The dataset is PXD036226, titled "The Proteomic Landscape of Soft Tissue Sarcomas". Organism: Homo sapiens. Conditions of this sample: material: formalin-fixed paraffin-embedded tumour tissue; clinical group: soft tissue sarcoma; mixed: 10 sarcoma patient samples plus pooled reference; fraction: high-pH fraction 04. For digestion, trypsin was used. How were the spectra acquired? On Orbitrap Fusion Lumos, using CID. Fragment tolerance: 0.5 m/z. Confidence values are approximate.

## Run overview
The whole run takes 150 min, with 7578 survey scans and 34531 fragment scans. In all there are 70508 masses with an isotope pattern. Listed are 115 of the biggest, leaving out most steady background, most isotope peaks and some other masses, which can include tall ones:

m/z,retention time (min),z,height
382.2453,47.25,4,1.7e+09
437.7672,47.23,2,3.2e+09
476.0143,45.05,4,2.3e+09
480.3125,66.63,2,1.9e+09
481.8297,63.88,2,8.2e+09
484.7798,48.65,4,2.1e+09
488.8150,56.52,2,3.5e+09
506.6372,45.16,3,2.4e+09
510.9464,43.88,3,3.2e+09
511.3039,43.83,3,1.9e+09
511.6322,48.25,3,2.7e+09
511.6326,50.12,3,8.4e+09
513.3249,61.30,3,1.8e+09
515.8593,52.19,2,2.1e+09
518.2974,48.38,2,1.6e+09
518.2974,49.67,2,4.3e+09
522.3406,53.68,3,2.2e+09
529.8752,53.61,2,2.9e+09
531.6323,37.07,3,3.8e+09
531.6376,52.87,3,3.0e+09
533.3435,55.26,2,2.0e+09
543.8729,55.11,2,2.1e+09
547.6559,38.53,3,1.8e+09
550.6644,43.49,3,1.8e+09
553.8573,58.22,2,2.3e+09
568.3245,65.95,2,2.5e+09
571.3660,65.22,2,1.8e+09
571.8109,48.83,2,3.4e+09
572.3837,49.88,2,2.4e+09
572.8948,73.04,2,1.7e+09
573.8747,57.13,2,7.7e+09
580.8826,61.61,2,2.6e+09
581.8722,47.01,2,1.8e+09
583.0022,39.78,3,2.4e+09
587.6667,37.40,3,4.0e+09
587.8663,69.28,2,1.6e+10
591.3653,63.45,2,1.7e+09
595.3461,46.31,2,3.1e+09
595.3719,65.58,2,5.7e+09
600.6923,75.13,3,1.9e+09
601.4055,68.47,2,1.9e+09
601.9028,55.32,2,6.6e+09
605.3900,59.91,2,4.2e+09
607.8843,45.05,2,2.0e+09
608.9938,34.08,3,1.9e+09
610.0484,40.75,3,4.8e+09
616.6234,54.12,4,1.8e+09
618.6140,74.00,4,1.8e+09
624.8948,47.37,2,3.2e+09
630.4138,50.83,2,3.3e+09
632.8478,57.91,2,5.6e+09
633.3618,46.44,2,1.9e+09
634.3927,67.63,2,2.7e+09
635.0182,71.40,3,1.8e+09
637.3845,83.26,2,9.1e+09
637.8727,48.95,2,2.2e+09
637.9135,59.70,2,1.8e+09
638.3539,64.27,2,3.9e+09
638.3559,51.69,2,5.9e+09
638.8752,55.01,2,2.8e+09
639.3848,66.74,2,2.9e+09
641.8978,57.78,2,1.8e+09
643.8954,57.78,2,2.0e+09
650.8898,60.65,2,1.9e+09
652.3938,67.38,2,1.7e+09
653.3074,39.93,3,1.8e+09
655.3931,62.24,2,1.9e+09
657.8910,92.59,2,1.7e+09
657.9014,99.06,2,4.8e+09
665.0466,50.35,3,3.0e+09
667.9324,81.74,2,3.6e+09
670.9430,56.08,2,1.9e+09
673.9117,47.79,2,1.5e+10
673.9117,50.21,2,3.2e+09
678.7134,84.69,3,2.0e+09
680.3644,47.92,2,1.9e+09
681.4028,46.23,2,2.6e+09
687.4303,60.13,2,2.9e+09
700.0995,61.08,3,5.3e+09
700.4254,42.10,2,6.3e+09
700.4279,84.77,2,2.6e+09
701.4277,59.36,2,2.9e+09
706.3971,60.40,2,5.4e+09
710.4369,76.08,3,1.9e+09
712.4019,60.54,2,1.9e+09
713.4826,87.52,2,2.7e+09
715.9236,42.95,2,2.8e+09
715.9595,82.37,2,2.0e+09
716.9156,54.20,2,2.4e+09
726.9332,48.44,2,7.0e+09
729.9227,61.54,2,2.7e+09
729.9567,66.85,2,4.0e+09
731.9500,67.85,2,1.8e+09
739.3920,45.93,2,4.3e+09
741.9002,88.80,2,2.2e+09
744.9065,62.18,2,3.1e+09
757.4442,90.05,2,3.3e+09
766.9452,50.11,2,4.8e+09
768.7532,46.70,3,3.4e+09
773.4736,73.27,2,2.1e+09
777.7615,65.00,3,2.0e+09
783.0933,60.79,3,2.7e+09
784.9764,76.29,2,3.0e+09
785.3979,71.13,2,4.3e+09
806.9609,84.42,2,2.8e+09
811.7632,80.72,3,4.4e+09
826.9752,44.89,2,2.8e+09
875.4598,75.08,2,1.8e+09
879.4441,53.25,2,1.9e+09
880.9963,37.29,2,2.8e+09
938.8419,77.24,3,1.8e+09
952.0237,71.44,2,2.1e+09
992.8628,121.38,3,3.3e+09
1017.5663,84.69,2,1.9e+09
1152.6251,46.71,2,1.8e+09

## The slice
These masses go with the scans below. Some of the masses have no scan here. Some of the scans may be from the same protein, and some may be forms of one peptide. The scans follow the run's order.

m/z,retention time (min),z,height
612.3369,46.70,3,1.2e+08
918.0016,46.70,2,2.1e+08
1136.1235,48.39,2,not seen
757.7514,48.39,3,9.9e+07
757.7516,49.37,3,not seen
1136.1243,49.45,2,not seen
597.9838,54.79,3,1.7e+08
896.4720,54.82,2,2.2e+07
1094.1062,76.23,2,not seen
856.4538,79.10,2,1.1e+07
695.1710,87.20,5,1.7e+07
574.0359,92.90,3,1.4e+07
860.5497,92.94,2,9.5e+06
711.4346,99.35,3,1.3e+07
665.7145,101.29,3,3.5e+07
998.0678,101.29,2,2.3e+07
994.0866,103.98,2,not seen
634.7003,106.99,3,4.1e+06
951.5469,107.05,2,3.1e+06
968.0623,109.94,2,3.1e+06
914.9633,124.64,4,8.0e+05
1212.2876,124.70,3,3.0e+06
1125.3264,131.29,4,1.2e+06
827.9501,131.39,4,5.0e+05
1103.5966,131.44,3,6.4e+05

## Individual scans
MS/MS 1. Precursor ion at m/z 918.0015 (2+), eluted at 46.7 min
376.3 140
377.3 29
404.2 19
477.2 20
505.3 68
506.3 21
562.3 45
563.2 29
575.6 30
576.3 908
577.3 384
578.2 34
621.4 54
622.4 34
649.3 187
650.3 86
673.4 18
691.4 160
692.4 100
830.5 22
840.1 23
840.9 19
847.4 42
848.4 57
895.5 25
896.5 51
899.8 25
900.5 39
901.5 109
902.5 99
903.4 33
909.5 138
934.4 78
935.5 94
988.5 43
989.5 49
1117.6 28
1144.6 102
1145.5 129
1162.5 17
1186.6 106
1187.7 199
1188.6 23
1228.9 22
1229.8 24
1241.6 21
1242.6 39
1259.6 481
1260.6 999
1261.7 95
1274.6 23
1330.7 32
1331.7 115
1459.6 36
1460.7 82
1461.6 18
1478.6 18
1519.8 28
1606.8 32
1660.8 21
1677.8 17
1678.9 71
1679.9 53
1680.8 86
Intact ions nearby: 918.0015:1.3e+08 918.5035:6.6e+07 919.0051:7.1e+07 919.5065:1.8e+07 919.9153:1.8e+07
Call: [TMT6plex]-SSTGSPTSPLN[Deamidated]AEK[TMT6plex]
ID confidence: 99%
Source protein: Myosin light chain kinase, smooth muscle (MYLK, Q15746)
Labelled peaks:
y1 376.3
y1 isotope 377.3
b2 404.2
a3 477.2
b4 562.3
y3 576.3
y3 isotope 577.3
a5 621.4
b5 649.3
b5 isotope 650.3
y4-H2O 673.4
y4 691.4
b7 847.4
y6 901.5
b8 934.4
y7 988.5
b10 1144.6
y9 1186.6
b11-H2O 1241.6
b11-NH3 1242.6
b11 1259.6
b13 1459.6

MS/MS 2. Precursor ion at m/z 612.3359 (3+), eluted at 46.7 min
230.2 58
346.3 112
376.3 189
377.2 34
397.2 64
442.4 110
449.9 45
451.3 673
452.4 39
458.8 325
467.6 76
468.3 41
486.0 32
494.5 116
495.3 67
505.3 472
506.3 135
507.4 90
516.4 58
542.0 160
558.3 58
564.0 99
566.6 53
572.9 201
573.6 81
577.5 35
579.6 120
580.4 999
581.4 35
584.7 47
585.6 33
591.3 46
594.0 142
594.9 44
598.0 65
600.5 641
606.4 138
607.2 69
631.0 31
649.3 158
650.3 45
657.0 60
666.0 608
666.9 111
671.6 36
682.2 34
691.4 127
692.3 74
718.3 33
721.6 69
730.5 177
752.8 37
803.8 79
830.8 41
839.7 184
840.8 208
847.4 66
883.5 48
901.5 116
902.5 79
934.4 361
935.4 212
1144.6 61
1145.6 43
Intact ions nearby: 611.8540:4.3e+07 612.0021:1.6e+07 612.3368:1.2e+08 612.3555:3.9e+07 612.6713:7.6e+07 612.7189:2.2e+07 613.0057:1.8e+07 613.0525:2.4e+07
The same neutral mass as scan 1, in a different charge state and at about the same time. Shared peaks include that scan's b5, b7, b8, b10, y1, y4 and y6.
Call: [TMT6plex]-SSTGSPTSPLN[Deamidated]AEK[TMT6plex]
ID confidence: 70%
Source protein: Myosin light chain kinase, smooth muscle (MYLK, Q15746), if the peptide is right
Labelled peaks:
y4 2+ 346.3
y1 376.3
y1 isotope 377.2
y6 2+ 451.3
b8-H2O 2+ 458.8
y2 or b3 505.3
b9 2+ 516.4
y3-H2O 558.3
b10-H2O 2+ 564.0
b10 2+ 572.9
y9 2+ 594.0
prec-H2O 3+ 606.4
b5 649.3
b5 isotope 650.3
y11 2+ or b12 2+ 666.0
y4 691.4
y4 isotope 692.3
a6 718.3
b13 2+ 730.5
b7 847.4
y6-H2O 883.5
y6 901.5
y6 isotope 902.5
b8 934.4
b8 isotope 935.4
b10 1144.6
b10 isotope 1145.6

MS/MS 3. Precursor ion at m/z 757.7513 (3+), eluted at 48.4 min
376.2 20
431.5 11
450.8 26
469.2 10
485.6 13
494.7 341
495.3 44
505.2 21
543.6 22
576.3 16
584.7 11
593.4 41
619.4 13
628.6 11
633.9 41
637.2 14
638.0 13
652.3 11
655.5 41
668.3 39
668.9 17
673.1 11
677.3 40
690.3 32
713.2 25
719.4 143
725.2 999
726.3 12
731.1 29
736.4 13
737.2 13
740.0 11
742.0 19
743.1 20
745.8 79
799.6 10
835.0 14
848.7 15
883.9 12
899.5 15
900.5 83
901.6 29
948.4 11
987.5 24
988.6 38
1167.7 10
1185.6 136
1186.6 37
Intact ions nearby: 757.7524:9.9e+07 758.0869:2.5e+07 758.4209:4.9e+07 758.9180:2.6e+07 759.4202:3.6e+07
Call: [TMT6plex]-K[TMT6plex]SSTGS[Phospho]PTSPLNAEK[TMT6plex]
ID confidence: 85%
Close rivals: [TMT6plex]-K[TMT6plex]S[Phospho]STGSPTSPLNAEK[TMT6plex] 5%
Positional isomers that this scan does not fully resolve.
Source protein: Myosin light chain kinase, smooth muscle (MYLK, Q15746)
Labelled peaks for the leading candidate:
y6 2+ 450.8
y7 2+ or b6-H3PO4 2+ 494.7
y2 505.2
y9 2+ 593.4
b8-H2O 2+ 633.9
y4 690.3
prec-H3PO4 3+ 725.2
y6 900.5
y6 isotope 901.6
y7 987.5
b6-H3PO4 988.6
y9 1185.6

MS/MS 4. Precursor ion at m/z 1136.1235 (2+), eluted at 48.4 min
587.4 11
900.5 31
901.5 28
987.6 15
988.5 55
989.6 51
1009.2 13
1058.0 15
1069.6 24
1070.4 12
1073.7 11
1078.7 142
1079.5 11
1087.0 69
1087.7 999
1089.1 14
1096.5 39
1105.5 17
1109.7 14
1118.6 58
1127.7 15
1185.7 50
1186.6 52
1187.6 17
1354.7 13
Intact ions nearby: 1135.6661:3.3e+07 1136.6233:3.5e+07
Call: [TMT6plex]-K[TMT6plex]SSTGS[Phospho]PTSPLNAEK[TMT6plex]
ID confidence: 60%
Close rivals: [TMT6plex]-K[TMT6plex]SS[Phospho]TGSPTSPLNAEK[TMT6plex] 10%; [TMT6plex]-K[TMT6plex]S[Phospho]STGSPTSPLNAEK[TMT6plex] 10%; [TMT6plex]-K[TMT6plex]SST[Phospho]GSPTSPLNAEK[TMT6plex] 5%
Positional isomers that this scan does not fully resolve.
Source protein: Myosin light chain kinase, smooth muscle (MYLK, Q15746)
Labelled peaks for the leading candidate:
b1 587.4
y6 900.5
b6-H3PO4 988.5
b6-NH3 1069.6
b6-NH3 isotope 1070.4
y9 1185.7
b8-H3PO4 1186.6
b8-H3PO4 isotope 1187.6
b9-NH3 1354.7

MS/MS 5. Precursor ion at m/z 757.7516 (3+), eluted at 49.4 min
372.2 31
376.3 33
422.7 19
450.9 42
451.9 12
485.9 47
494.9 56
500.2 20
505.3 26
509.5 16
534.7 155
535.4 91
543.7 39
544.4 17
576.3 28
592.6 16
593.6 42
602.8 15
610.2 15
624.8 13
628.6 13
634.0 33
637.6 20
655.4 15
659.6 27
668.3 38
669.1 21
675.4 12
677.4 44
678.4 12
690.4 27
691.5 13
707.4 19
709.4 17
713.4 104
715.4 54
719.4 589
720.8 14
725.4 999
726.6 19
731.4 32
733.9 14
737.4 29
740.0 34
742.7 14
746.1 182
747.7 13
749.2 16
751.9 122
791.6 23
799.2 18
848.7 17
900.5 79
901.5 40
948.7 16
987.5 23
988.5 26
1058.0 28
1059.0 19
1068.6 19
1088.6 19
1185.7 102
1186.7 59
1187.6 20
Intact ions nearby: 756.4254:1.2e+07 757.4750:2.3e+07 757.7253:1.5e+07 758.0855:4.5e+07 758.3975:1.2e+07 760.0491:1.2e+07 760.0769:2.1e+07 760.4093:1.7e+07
Same precursor as scan 3. A modification may sit on another residue here, which would move the fragments between the two sites. The peaks in common include scan 3's y2, y4, y6, y6 2+, y7 and y9.
Call: [TMT6plex]-K[TMT6plex]S[Phospho]STGSPTSPLNAEK[TMT6plex]
ID confidence: 55%
Close rivals: [TMT6plex]-K[TMT6plex]SS[Phospho]TGSPTSPLNAEK[TMT6plex] 35%; [TMT6plex]-K[TMT6plex]SST[Phospho]GSPTSPLNAEK[TMT6plex] 5%
Positional isomers that this scan does not fully resolve.
Source protein: Myosin light chain kinase, smooth muscle (MYLK, Q15746)
Labelled peaks for the leading candidate:
b3-H3PO4 2+ 372.2
y1 376.3
y6 2+ 450.9
y2 505.3
b6-H2O 2+ 534.7
y3 576.3
b9-H2O 2+ 677.4
y4 690.4
y4 isotope 691.5
prec-H3PO4 3+ 725.4
b2-NH3 737.4
prec-H2O 3+ 751.9
b11 2+ 791.6
y6 900.5
y7 987.5
b6-H3PO4 988.5
y9 1185.7

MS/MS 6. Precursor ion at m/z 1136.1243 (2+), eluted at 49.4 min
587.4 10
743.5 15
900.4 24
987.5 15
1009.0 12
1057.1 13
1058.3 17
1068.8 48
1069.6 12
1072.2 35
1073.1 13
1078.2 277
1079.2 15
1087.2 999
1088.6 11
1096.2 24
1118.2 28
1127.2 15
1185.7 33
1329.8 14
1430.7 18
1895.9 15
Call: [TMT6plex]-K[TMT6plex]SS[Phospho]TGSPTSPLNAEK[TMT6plex]
ID confidence: 55%
Close rivals: [TMT6plex]-K[TMT6plex]S[Phospho]STGSPTSPLNAEK[TMT6plex] 40%
Positional isomers that this scan does not fully resolve.
Source protein: Myosin light chain kinase, smooth muscle (MYLK, Q15746)
Labelled peaks for the leading candidate:
b1 587.4
b3-H3PO4 743.5
y6 900.4
prec-H3PO4 2+ 1087.2
y9 1185.7
y12 1430.7
b14 1895.9

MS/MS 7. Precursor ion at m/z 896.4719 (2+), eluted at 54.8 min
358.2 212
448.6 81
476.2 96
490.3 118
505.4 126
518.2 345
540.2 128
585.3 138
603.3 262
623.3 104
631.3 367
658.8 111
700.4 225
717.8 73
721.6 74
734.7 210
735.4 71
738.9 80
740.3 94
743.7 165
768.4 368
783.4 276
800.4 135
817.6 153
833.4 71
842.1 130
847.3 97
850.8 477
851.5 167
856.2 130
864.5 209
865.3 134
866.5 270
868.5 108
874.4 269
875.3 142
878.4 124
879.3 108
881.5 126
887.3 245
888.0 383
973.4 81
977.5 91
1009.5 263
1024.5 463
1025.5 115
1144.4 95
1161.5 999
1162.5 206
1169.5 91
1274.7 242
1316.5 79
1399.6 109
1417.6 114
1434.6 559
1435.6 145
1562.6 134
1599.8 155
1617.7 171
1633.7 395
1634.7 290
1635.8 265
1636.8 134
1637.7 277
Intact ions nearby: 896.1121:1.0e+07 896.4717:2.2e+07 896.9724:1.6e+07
Call: [TMT6plex]-QC[Carbamidomethyl]IHQLC[Carbamidomethyl]FTSLR
ID confidence: 99%
Source protein: Microfibrillar-associated protein 5 (MFAP5, Q13361)
Labelled peaks:
b1 358.2
y7 2+ 448.6
y4 476.2
a2 490.3
b6 2+ 505.4
b2 518.2
b7 2+ 585.3
a3 603.3
y5 623.3
b3 631.3
b8 2+ 658.8
y11 2+ 717.8
a4 740.3
b4 768.4
y6 783.4
a5 868.5
b5-H2O or y7-H2O 878.4
prec-H2O 2+ 887.3
b6 1009.5
y8 1024.5
y8 isotope 1025.5
y9 1161.5
y9 isotope 1162.5
b7 1169.5
y10 1274.7
b8 1316.5
b9-H2O 1399.6
b9 1417.6
y11 1434.6
y11 isotope 1435.6
b11-H2O 1599.8
b11 1617.7

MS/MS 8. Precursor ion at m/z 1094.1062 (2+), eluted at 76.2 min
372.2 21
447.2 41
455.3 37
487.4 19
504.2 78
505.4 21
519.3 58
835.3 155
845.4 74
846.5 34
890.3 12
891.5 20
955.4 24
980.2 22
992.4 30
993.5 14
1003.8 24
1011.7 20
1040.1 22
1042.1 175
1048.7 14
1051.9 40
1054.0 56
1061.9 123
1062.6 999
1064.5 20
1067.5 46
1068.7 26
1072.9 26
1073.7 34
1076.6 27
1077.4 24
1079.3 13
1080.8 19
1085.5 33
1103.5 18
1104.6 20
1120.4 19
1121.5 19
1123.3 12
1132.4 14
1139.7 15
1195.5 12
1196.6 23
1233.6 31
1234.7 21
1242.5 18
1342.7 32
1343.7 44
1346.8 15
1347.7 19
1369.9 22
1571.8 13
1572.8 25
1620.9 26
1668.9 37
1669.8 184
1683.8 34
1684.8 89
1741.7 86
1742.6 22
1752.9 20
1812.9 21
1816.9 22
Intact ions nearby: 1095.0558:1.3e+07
Call: [TMT6plex]-AAM[Oxidation]PPQIIQFPEDQK[TMT6plex]
ID confidence: 99%
Source protein: Myosin light chain kinase, smooth muscle (MYLK, Q15746)
Labelled peaks:
b2 372.2
y2 504.2
y2 isotope 505.4
b3 519.3
y12 2+ 835.3
y5 845.4
y5 isotope 846.5
y6 992.4
y6 isotope 993.5
b8 1067.5
b8 isotope 1068.7
b9 1195.5
y8 1233.6
y8 isotope 1234.7
b10 1342.7
y12 1668.9
b13 1683.8

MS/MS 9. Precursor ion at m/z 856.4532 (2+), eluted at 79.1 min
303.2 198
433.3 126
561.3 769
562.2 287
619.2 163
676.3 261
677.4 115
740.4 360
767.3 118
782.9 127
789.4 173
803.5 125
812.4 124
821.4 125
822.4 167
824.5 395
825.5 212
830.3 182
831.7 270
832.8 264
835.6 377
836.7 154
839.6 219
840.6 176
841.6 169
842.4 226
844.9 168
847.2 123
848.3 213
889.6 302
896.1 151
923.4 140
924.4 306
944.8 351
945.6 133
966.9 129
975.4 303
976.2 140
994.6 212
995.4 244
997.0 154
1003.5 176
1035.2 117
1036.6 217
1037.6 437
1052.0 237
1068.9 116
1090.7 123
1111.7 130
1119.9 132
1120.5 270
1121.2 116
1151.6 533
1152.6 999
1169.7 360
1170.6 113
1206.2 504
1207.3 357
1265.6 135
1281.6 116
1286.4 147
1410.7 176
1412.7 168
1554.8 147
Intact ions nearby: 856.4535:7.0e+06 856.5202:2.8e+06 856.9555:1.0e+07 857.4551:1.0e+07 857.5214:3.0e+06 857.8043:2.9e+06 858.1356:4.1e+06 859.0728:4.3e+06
Call: [TMT6plex]-AFYVNVLN[Deamidated]EEQR
ID confidence: 30%
Source protein: Catalase (CAT, P04040), if the peptide is right
Labelled peaks:
y2 303.2
y4 561.3
y4 isotope 562.2
y5 676.3
y5 isotope 677.4
y6 789.4
b5 824.5
b5 isotope 825.5
b6 923.4
b7 1036.6
b8 1151.6

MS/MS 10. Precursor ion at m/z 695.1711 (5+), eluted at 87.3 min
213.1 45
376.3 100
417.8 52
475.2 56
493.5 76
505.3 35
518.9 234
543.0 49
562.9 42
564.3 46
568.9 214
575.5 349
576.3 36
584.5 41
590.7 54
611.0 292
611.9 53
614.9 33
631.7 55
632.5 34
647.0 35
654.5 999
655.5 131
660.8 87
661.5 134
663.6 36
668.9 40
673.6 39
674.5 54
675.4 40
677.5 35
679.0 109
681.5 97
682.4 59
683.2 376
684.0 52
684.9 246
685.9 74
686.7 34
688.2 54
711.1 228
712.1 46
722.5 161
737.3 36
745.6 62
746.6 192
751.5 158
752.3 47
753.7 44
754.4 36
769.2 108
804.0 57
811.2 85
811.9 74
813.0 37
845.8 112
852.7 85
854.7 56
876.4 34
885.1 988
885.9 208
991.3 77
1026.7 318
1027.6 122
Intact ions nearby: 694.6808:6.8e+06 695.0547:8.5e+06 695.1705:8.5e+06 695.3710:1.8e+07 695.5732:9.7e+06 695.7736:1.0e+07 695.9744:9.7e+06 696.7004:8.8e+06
Call: [TMT6plex]-VADALTNAVAHVDDM[Oxidation]PN[Deamidated]ALSALSDLHAHK[TMT6plex]
ID confidence: 90%
Source protein: Hemoglobin subunit alpha (HBA1, P69905) (or a close relative)
Labelled peaks:
y1 376.3
y7 2+ 518.9
y14 3+ 568.9
y8 2+ 575.5
y3 584.5
y9 2+ 611.0
y10 2+ 654.5
b5-H2O 681.5
y11 2+ 711.1
y12 2+ 746.6
b14 2+ 811.2
y14 2+ 852.7
b15 2+ 885.1
b18 2+ 1026.7

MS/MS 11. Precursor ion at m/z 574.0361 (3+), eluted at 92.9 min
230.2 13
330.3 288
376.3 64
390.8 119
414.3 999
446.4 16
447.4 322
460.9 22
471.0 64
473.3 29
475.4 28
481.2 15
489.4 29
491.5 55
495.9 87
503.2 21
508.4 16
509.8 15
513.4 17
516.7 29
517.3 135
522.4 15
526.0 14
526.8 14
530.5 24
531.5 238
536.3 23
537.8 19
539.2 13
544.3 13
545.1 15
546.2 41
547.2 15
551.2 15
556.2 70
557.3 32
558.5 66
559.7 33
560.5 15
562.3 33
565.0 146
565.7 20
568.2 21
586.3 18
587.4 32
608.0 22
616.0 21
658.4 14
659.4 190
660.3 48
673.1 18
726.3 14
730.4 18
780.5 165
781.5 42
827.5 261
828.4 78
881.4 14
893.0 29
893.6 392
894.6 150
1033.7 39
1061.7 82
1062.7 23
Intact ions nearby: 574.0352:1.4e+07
Call: [TMT6plex]-GLLPGLLPAPADK[TMT6plex]
ID confidence: 99%
Source protein: Enhancer of mRNA-decapping protein 4 (EDC4, Q6P2E9)
Labelled peaks:
y4 2+ 330.3
y1 376.3
b6 2+ 390.8
y6 2+ 414.3
b7 2+ 447.4
y7 2+ 471.0
y2-H2O 473.3
b8 2+ 495.9
b9 2+ 531.5
y3 562.3
y4 659.4
y4 isotope 660.3
b6 780.5
b6 isotope 781.5
y6 827.5
y6 isotope 828.4
b7 893.6
b7 isotope 894.6
b9 1061.7
b9 isotope 1062.7

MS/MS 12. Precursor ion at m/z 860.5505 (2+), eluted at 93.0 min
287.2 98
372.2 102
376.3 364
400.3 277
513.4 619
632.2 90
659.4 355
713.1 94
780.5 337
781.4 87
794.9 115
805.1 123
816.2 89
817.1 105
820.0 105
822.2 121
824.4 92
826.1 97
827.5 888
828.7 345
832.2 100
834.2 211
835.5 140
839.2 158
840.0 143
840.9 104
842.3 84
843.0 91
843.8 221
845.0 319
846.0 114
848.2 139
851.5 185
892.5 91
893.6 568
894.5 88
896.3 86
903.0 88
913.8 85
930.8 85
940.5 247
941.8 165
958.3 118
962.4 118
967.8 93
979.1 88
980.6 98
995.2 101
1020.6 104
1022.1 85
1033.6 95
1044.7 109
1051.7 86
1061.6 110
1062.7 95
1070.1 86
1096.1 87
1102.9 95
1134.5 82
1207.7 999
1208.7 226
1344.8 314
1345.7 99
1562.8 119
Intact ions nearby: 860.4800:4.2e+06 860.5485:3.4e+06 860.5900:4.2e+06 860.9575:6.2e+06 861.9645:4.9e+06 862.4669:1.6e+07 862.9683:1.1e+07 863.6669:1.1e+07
Same neutral mass as scan 11, in a different charge state and at about the same time. The peaks in common include scan 11's b6, b7, b9, y1, y4 and y6.
Call: [TMT6plex]-GLLPGLLPAPADK[TMT6plex]
ID confidence: 99%
Source protein: Enhancer of mRNA-decapping protein 4 (EDC4, Q6P2E9)
Labelled peaks:
b1 287.2
y1 376.3
b2 400.3
b3 513.4
y4 659.4
b6 780.5
b6 isotope 781.4
y6 827.5
prec-H2O 2+ 851.5
b7 893.6
b7 isotope 894.5
y7 940.5
b9 1061.6
y10 1207.7
y10 isotope 1208.7
b12 1344.8
b12 isotope 1345.7

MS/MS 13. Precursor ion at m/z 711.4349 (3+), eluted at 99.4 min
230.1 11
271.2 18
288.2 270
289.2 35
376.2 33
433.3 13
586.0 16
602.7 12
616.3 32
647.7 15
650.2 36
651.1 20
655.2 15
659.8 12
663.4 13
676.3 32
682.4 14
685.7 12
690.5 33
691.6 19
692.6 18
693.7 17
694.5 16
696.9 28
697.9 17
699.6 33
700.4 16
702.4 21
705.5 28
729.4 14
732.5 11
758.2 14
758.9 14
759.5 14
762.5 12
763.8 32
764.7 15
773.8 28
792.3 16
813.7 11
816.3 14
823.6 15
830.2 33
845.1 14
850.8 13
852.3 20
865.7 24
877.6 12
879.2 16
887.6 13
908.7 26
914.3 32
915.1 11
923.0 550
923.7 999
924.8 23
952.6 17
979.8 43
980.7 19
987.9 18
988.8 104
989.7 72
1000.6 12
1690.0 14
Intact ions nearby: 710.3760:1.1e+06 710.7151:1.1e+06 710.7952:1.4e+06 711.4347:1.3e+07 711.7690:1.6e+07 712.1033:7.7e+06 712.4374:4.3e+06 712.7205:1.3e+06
Call: [TMT6plex]-SLGEISALTSK[TMT6plex]LADLR
ID confidence: 99%
Source protein: Vinculin (VCL, P18206)
Labelled peaks:
y2 288.2
b4 616.3
y11 2+ 702.4
prec-H2O 3+ 705.5
b11 2+ 773.8
b12 2+ 830.2
b13 2+ 865.7
y15 2+ 908.7
b14 2+ 923.0
b15 2+ 979.8

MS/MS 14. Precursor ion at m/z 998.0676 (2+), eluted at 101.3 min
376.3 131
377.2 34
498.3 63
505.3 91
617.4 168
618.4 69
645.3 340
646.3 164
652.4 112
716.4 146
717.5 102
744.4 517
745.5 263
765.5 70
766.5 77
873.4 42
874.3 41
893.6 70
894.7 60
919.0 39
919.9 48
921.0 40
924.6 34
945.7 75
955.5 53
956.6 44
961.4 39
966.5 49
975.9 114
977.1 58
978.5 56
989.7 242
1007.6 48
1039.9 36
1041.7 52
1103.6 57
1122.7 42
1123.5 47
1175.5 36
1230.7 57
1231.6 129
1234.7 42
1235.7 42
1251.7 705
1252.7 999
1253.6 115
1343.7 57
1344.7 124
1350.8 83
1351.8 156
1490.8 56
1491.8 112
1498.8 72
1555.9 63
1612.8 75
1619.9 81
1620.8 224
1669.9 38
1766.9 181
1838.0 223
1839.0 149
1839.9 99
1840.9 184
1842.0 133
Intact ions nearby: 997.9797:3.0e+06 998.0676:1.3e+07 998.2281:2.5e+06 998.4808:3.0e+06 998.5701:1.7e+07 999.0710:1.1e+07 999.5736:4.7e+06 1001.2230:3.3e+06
Call: [TMT6plex]-PGGGFVPNFQLFEK[TMT6plex]
ID confidence: 99%
Source protein: Glutathione peroxidase 3 (GPX3, P22352)
Labelled peaks:
y1 376.3
y1 isotope 377.2
b4 498.3
y2 505.3
a5 617.4
b5 645.3
b5 isotope 646.3
y3 652.4
a6 716.4
b6 744.4
b6 isotope 745.5
y4 765.5
y5 893.6
b8 955.5
b10 1230.7
y8-NH3 1234.7
y8 1251.7
b11 1343.7
y9 1350.8
b12 1490.8
b13 1619.9

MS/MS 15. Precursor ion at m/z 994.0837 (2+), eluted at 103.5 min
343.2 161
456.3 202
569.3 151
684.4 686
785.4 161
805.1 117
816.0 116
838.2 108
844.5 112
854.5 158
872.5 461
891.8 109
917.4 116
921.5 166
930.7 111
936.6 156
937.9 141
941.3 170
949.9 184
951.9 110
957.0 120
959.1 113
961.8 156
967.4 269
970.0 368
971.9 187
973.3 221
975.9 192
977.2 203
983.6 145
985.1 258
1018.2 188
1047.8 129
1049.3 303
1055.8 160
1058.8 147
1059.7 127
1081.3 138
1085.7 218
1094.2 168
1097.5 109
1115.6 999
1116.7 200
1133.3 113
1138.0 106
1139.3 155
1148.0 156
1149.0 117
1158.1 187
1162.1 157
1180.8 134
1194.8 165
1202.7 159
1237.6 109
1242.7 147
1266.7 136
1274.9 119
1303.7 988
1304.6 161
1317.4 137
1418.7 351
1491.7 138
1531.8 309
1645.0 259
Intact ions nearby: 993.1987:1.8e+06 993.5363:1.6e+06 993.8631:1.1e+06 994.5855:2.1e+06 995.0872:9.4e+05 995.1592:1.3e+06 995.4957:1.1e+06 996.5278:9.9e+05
Call: [TMT6plex]-LLLDTSPPGGVVLSSFR
ID confidence: 99%
Source protein: Ral guanine nucleotide dissociation stimulator-like 2 (RGL2, O15211)
Labelled peaks:
b1 343.2
b2 456.3
b3 569.3
b4 684.4
b5 785.4
a6 844.5
b6-H2O 854.5
b6 872.5
y9 921.5
prec-H2O 2+ 985.1
y11 1115.6
y11 isotope 1116.7
y12 1202.7
y13 1303.7
y13 isotope 1304.6
y14 1418.7
y15 1531.8
y16 1645.0

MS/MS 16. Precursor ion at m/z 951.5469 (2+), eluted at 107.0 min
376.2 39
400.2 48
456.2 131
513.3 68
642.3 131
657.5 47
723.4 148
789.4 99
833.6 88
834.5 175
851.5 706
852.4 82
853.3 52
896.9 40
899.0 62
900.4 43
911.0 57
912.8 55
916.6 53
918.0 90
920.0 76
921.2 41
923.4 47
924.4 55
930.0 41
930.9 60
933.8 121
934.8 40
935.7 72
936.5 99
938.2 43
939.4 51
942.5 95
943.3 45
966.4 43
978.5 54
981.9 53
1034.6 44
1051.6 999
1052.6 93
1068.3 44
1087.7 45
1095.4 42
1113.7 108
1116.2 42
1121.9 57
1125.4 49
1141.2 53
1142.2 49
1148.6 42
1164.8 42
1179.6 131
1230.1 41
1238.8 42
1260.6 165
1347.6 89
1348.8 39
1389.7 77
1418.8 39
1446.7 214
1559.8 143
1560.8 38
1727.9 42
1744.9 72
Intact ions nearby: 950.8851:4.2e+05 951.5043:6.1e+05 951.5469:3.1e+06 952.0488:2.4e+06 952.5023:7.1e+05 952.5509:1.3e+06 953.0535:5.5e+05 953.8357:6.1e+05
Call: [TMT6plex]-LGLEFFDQPAVPLAR
ID confidence: 99%
Source protein: DNA-3-methyladenine glycosylase (MPG, P29372)
Labelled peaks:
b2 400.2
y4 456.2
b3 513.3
b4 642.3
y7 723.4
b5 789.4
y8-NH3 834.5
y8 851.5
y8 isotope 852.4
b6 936.5
prec-H2O 2+ 942.5
y9 966.4
b7 1051.6
b7 isotope 1052.6
y10 1113.7
b8 1179.6
y11 1260.6
b10 1347.6
b10 isotope 1348.8
y12 1389.7
a11 1418.8
b11 1446.7
y14 1559.8
y14 isotope 1560.8
b14 1727.9

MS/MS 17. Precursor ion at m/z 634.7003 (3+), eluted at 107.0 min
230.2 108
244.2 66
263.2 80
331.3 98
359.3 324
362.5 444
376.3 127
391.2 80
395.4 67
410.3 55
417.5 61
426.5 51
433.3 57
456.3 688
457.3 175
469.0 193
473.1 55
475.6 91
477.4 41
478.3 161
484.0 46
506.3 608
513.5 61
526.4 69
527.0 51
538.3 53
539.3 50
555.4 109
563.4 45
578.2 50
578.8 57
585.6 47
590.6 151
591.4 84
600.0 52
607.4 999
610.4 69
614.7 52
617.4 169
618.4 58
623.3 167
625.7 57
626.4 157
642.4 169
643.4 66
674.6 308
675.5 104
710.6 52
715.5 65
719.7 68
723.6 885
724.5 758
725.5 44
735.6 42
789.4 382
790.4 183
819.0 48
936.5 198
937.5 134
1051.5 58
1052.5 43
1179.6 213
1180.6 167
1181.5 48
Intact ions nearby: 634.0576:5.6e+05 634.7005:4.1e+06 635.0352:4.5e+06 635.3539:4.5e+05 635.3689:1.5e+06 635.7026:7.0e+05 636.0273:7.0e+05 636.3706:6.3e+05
Same neutral mass as scan 16, in a different charge state and at about the same time. The peaks in common include scan 16's b3, b4, b5, b6, b7, b8 and y4.
Call: [TMT6plex]-LGLEFFDQPAVPLAR
ID confidence: 99%
Source protein: DNA-3-methyladenine glycosylase (MPG, P29372)
Labelled peaks:
y3 359.3
y7 2+ 362.5
y8 2+ 426.5
y4 456.3
y4 isotope 457.3
y9 2+ 484.0
b3 513.5
b7 2+ 526.4
y5 555.4
b8 2+ 590.6
y6 626.4
b4 642.4
b4 isotope 643.4
b10 2+ 674.6
y7 or b11 2+ 723.6
b5 789.4
b5 isotope 790.4
b6 936.5
b6 isotope 937.5
b7 1051.5
b7 isotope 1052.5
b8 1179.6
b8 isotope 1180.6

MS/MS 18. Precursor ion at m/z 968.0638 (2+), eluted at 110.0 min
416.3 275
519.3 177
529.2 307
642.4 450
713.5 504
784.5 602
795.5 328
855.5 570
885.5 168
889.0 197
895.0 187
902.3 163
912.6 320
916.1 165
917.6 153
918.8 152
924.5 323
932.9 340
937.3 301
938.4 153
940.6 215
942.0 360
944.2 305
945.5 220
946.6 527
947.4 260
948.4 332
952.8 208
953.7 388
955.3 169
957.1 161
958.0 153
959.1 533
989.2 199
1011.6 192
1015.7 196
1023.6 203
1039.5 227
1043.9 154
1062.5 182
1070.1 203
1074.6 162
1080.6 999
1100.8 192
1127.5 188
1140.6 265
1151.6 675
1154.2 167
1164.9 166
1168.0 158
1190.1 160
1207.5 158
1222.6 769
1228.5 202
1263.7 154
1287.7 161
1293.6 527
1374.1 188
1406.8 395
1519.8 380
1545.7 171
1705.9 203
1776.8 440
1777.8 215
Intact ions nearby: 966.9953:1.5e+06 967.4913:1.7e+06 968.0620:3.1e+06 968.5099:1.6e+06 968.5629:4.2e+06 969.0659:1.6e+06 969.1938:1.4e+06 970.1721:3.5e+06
Call: [TMT6plex]-WLLAAAGVEFEE[Methyl]K[TMT6plex]
ID confidence: 85%
Close rivals: [TMT6plex]-WLLAAAGVEFE[Methyl]EK[TMT6plex] 5%
Positional isomers that this scan does not fully resolve.
Source protein: Glutathione S-transferase A1 (GSTA1, P08263) (or a close relative)
Labelled peaks for the leading candidate:
b1 416.3
y2 519.3
b2 529.2
b3 642.4
b4 713.5
b5 784.5
y4 795.5
b6 855.5
b7 912.6
y5 924.5
prec-H2O 2+ 959.1
b8 1011.6
y6 1023.6
y7-H2O 1062.5
y7 1080.6
b9 1140.6
y8 1151.6
y9 1222.6
b10 1287.7
y10 1293.6
y11 1406.8
y12 1519.8

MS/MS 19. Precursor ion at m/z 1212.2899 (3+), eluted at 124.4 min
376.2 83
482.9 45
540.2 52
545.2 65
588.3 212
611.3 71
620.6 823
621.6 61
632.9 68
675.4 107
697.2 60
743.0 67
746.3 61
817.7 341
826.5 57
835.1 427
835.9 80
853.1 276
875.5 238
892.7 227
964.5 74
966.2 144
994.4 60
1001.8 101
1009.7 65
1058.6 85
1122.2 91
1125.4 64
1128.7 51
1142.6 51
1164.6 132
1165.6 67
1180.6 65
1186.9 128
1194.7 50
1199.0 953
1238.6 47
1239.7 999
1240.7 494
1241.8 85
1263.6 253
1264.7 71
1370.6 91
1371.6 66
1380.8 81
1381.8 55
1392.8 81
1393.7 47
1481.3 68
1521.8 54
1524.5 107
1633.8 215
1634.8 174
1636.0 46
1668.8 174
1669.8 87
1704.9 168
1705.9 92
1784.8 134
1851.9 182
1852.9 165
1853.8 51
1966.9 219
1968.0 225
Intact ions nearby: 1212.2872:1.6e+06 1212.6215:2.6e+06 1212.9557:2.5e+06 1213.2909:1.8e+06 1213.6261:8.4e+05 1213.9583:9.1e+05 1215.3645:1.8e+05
Call: [TMT6plex]-NPVNYFAEVEQIAFDPSNMPPGIEASPDK[TMT6plex]
ID confidence: 99%
Source protein: Catalase (CAT, P04040)
Labelled peaks:
y1 376.2
b6 2+ 482.9
b3 540.2
y3 588.3
y10 2+ 620.6
y4 675.4
y12 2+ 743.0
b12 2+ 817.7
y14 2+ 835.1
b13 2+ 853.1
y6 875.5
y15 2+ 892.7
b6 964.5
y16 2+ 966.2
y17 2+ 1001.8
y19 2+ 1122.2
y9 1142.6
b8 1164.6
b8 isotope 1165.6
y20 2+ 1186.9
b19 2+ 1199.0
y10 1239.7
y10 isotope 1240.7
b9 1263.6
b9 isotope 1264.7
y11 1370.6
y11 isotope 1371.6
b23 2+ 1380.8
b26 2+ 1524.5
b12 1633.8
b12 isotope 1634.8
y14 1668.8
y14 isotope 1669.8
b13 1704.9
b13 isotope 1705.9
b14 1851.9
b14 isotope 1852.9
b15 1966.9
b15 isotope 1968.0

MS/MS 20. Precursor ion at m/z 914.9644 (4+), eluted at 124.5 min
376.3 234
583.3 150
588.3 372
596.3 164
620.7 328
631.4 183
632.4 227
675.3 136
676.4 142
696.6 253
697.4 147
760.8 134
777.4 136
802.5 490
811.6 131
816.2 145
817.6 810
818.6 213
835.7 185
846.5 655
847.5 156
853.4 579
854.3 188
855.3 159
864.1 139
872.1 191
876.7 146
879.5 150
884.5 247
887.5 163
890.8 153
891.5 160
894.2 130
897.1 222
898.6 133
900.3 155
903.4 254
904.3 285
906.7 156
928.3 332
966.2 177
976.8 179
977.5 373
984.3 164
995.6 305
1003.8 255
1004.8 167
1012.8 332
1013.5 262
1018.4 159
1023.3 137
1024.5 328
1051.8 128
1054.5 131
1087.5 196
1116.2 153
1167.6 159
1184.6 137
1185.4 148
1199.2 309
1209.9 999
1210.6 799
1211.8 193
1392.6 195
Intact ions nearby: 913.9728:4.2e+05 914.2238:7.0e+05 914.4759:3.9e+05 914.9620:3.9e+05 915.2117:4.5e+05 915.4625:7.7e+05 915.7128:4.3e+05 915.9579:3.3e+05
Call: [TMT6plex]-NPVNYFAEVEQIAFDPSNMPPGIEASPDK[TMT6plex] with a sodium ion in place of a proton (+21.982 Da); the site is not settled
ID confidence: 40%
Source protein: Catalase (CAT, P04040), if the peptide is right
Labelled peaks:
y1 376.3
y3 588.3
y10 2+ 631.4
y4 675.3
b5 or b12 2+ 817.6
y6-H2O 879.5
y15 2+ 903.4
b15 2+ 984.3
y17 2+ 1012.8
y11 or b10 1392.6

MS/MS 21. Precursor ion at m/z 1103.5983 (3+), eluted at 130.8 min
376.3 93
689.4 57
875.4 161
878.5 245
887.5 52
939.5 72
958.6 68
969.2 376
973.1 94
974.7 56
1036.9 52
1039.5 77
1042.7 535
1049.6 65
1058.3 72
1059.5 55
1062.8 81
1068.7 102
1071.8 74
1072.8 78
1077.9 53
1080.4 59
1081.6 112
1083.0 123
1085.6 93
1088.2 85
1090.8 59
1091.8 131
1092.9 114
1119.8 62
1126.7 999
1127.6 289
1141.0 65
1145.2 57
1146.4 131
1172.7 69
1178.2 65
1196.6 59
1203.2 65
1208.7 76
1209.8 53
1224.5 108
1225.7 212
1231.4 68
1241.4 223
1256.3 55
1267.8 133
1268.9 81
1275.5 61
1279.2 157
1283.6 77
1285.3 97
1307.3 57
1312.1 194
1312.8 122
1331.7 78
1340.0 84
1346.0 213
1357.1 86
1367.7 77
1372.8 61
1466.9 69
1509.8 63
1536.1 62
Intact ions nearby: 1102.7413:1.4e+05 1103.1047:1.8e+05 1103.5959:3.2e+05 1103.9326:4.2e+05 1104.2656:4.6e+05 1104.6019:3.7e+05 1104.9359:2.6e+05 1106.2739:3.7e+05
Call: [TMT6plex]-IVSSASTDLQDYTYYFVPAPWLSVK[TMT6plex]
ID confidence: 90%
Source protein: AP-2 complex subunit alpha-1 (AP2A1, O95782)
Labelled peaks:
y1 376.3
b7 875.4
b14-H2O 2+ 878.5
b14 2+ 887.5
y6 958.6
b15 2+ 969.2
y14-H2O 2+ 973.1
y15 2+ 1039.5
b16 2+ 1042.7
b17-H2O 2+ 1083.0
b9-H2O 1085.6
b17 2+ 1091.8
y8 1126.7
y8 isotope 1127.6
b20 2+ 1224.5
y9 1225.7
y20 2+ 1312.1
y10 1372.8
b12 1509.8

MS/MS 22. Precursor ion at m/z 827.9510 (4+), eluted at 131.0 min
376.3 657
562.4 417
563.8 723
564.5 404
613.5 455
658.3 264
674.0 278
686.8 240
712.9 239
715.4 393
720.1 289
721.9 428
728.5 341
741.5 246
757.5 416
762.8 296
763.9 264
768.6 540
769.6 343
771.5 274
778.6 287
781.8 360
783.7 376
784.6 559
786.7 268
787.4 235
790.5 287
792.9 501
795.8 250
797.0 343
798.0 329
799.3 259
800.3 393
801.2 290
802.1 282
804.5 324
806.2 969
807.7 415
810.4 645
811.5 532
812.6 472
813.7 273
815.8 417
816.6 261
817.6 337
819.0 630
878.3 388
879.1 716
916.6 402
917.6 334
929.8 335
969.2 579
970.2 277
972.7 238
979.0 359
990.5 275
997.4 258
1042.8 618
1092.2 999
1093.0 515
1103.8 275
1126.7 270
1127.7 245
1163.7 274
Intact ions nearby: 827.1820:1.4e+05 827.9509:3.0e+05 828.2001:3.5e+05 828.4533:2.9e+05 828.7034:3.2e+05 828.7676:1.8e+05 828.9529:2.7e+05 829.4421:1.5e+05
Same neutral mass as scan 21, at another charge and at about the same time. Recurring here: that scan's b15 2+, b16 2+, b17 2+, y1 and y8.
Call: [TMT6plex]-IVSSASTDLQDYTYYFVPAPWLSVK[TMT6plex]
ID confidence: 90%
Source protein: AP-2 complex subunit alpha-1 (AP2A1, O95782)
Labelled peaks:
y1 376.3
y3 562.4
b11 2+ 674.0
y10 2+ 686.8
b13 2+ 806.2
b15 2+ 969.2
b8 990.5
b16 2+ 1042.8
b17 2+ 1092.2
y16 2+ 1103.8
y8 1126.7

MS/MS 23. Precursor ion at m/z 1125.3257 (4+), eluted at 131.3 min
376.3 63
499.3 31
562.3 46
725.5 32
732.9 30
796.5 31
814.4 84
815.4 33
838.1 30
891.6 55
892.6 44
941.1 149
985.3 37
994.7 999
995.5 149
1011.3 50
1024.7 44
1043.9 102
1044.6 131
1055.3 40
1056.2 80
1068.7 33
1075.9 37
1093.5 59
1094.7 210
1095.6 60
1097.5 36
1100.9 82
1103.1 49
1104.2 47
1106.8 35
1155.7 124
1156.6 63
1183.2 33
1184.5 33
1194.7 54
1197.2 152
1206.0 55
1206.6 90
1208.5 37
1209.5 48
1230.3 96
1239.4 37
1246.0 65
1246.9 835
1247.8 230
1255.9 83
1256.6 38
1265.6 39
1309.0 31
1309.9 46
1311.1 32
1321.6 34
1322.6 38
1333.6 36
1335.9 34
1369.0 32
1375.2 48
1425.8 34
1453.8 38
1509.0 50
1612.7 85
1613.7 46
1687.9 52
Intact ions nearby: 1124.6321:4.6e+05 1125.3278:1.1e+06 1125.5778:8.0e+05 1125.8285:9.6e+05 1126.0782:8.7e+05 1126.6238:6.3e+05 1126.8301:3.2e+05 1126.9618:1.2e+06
Call: [TMT6plex]-LDLN[Deamidated]GAPLC[Carbamidomethyl]GPLC[Carbamidomethyl]VAVSAAEATVPSEPIWEEQQC[Carbamidomethyl]EVK[TMT6plex] as its M+1 isotope
ID confidence: 90%
Source protein: Thrombomodulin (THBD, P07204)
Labelled peaks:
y1 376.3
b5-H2O 725.5
y9 2+ 732.9
b6-H2O 796.5
b6 814.4
b6 isotope 815.4
y11 2+ 838.1
b16 2+ 941.1
y14 2+ 994.7
b8 1024.7
y15 2+ 1043.9
y16 2+ 1094.7
b21 2+ 1155.7
b9 1184.5
y18 2+ 1194.7
b22-H2O 2+ 1197.2
y19 2+ 1230.3
b23-H2O 2+ 1246.9
b23 2+ 1255.9
y20 2+ 1265.6
b11-NH3 1321.6

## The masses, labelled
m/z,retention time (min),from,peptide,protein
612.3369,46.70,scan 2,[TMT6plex]-SSTGSPTSPLN[Deamidated]AEK[TMT6plex] (uncertain),"MYLK, if the peptide is right"
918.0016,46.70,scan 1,[TMT6plex]-SSTGSPTSPLN[Deamidated]AEK[TMT6plex],MYLK
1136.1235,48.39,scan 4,[TMT6plex]-K[TMT6plex]SSTGS[Phospho]PTSPLNAEK[TMT6plex] (site uncertain),MYLK
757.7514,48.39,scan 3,[TMT6plex]-K[TMT6plex]SSTGS[Phospho]PTSPLNAEK[TMT6plex] (site uncertain),MYLK
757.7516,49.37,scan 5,[TMT6plex]-K[TMT6plex]S[Phospho]STGSPTSPLNAEK[TMT6plex] (site uncertain),MYLK
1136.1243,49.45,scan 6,[TMT6plex]-K[TMT6plex]SS[Phospho]TGSPTSPLNAEK[TMT6plex] (site uncertain),MYLK
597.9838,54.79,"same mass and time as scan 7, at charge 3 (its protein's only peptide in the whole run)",[TMT6plex]-QC[Carbamidomethyl]IHQLC[Carbamidomethyl]FTSLR,MFAP5 (rests on one peptide)
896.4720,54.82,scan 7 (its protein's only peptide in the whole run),[TMT6plex]-QC[Carbamidomethyl]IHQLC[Carbamidomethyl]FTSLR,MFAP5 (rests on one peptide)
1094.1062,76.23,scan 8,[TMT6plex]-AAM[Oxidation]PPQIIQFPEDQK[TMT6plex],MYLK
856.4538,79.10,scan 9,[TMT6plex]-AFYVNVLN[Deamidated]EEQR (only a guess),"CAT, if the peptide is right"
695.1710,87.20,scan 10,[TMT6plex]-VADALTNAVAHVDDM[Oxidation]PN[Deamidated]ALSALSDLHAHK[TMT6plex],HBA1 (or a close relative)
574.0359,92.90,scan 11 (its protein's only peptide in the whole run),[TMT6plex]-GLLPGLLPAPADK[TMT6plex],EDC4 (rests on one peptide)
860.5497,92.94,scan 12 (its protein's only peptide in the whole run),[TMT6plex]-GLLPGLLPAPADK[TMT6plex],EDC4 (rests on one peptide)
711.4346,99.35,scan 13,[TMT6plex]-SLGEISALTSK[TMT6plex]LADLR,VCL
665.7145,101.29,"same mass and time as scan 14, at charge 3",[TMT6plex]-PGGGFVPNFQLFEK[TMT6plex],GPX3
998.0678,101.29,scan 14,[TMT6plex]-PGGGFVPNFQLFEK[TMT6plex],GPX3
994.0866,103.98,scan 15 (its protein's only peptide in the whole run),[TMT6plex]-LLLDTSPPGGVVLSSFR,RGL2 (rests on one peptide)
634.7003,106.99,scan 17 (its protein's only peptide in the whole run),[TMT6plex]-LGLEFFDQPAVPLAR,MPG (rests on one peptide)
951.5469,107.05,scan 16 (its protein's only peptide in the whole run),[TMT6plex]-LGLEFFDQPAVPLAR,MPG (rests on one peptide)
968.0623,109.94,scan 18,[TMT6plex]-WLLAAAGVEFEE[Methyl]K[TMT6plex] (site uncertain),GSTA1 (or a close relative)
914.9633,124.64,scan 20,[TMT6plex]-NPVNYFAEVEQIAFDPSNMPPGIEASPDK[TMT6plex] with a sodium ion in place of a proton (+21.982 Da) (unlocalised) (only a guess),"CAT, if the peptide is right"
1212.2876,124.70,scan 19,[TMT6plex]-NPVNYFAEVEQIAFDPSNMPPGIEASPDK[TMT6plex],CAT
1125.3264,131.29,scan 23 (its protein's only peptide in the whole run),[TMT6plex]-LDLN[Deamidated]GAPLC[Carbamidomethyl]GPLC[Carbamidomethyl]VAVSAAEATVPSEPIWEEQQC[Carbamidomethyl]EVK[TMT6plex] as its M+1 isotope,THBD (rests on one peptide)
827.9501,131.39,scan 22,[TMT6plex]-IVSSASTDLQDYTYYFVPAPWLSVK[TMT6plex],AP2A1
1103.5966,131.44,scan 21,[TMT6plex]-IVSSASTDLQDYTYYFVPAPWLSVK[TMT6plex],AP2A1

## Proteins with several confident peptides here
- Scans 1, 3, 4, 5, 6 and 8: 3 peptides of Myosin light chain kinase, smooth muscle (MYLK, Q15746). These scans cover residues 1234-1248 and 1771-1785 of its 1914 residues. Scan 2 may belong here too.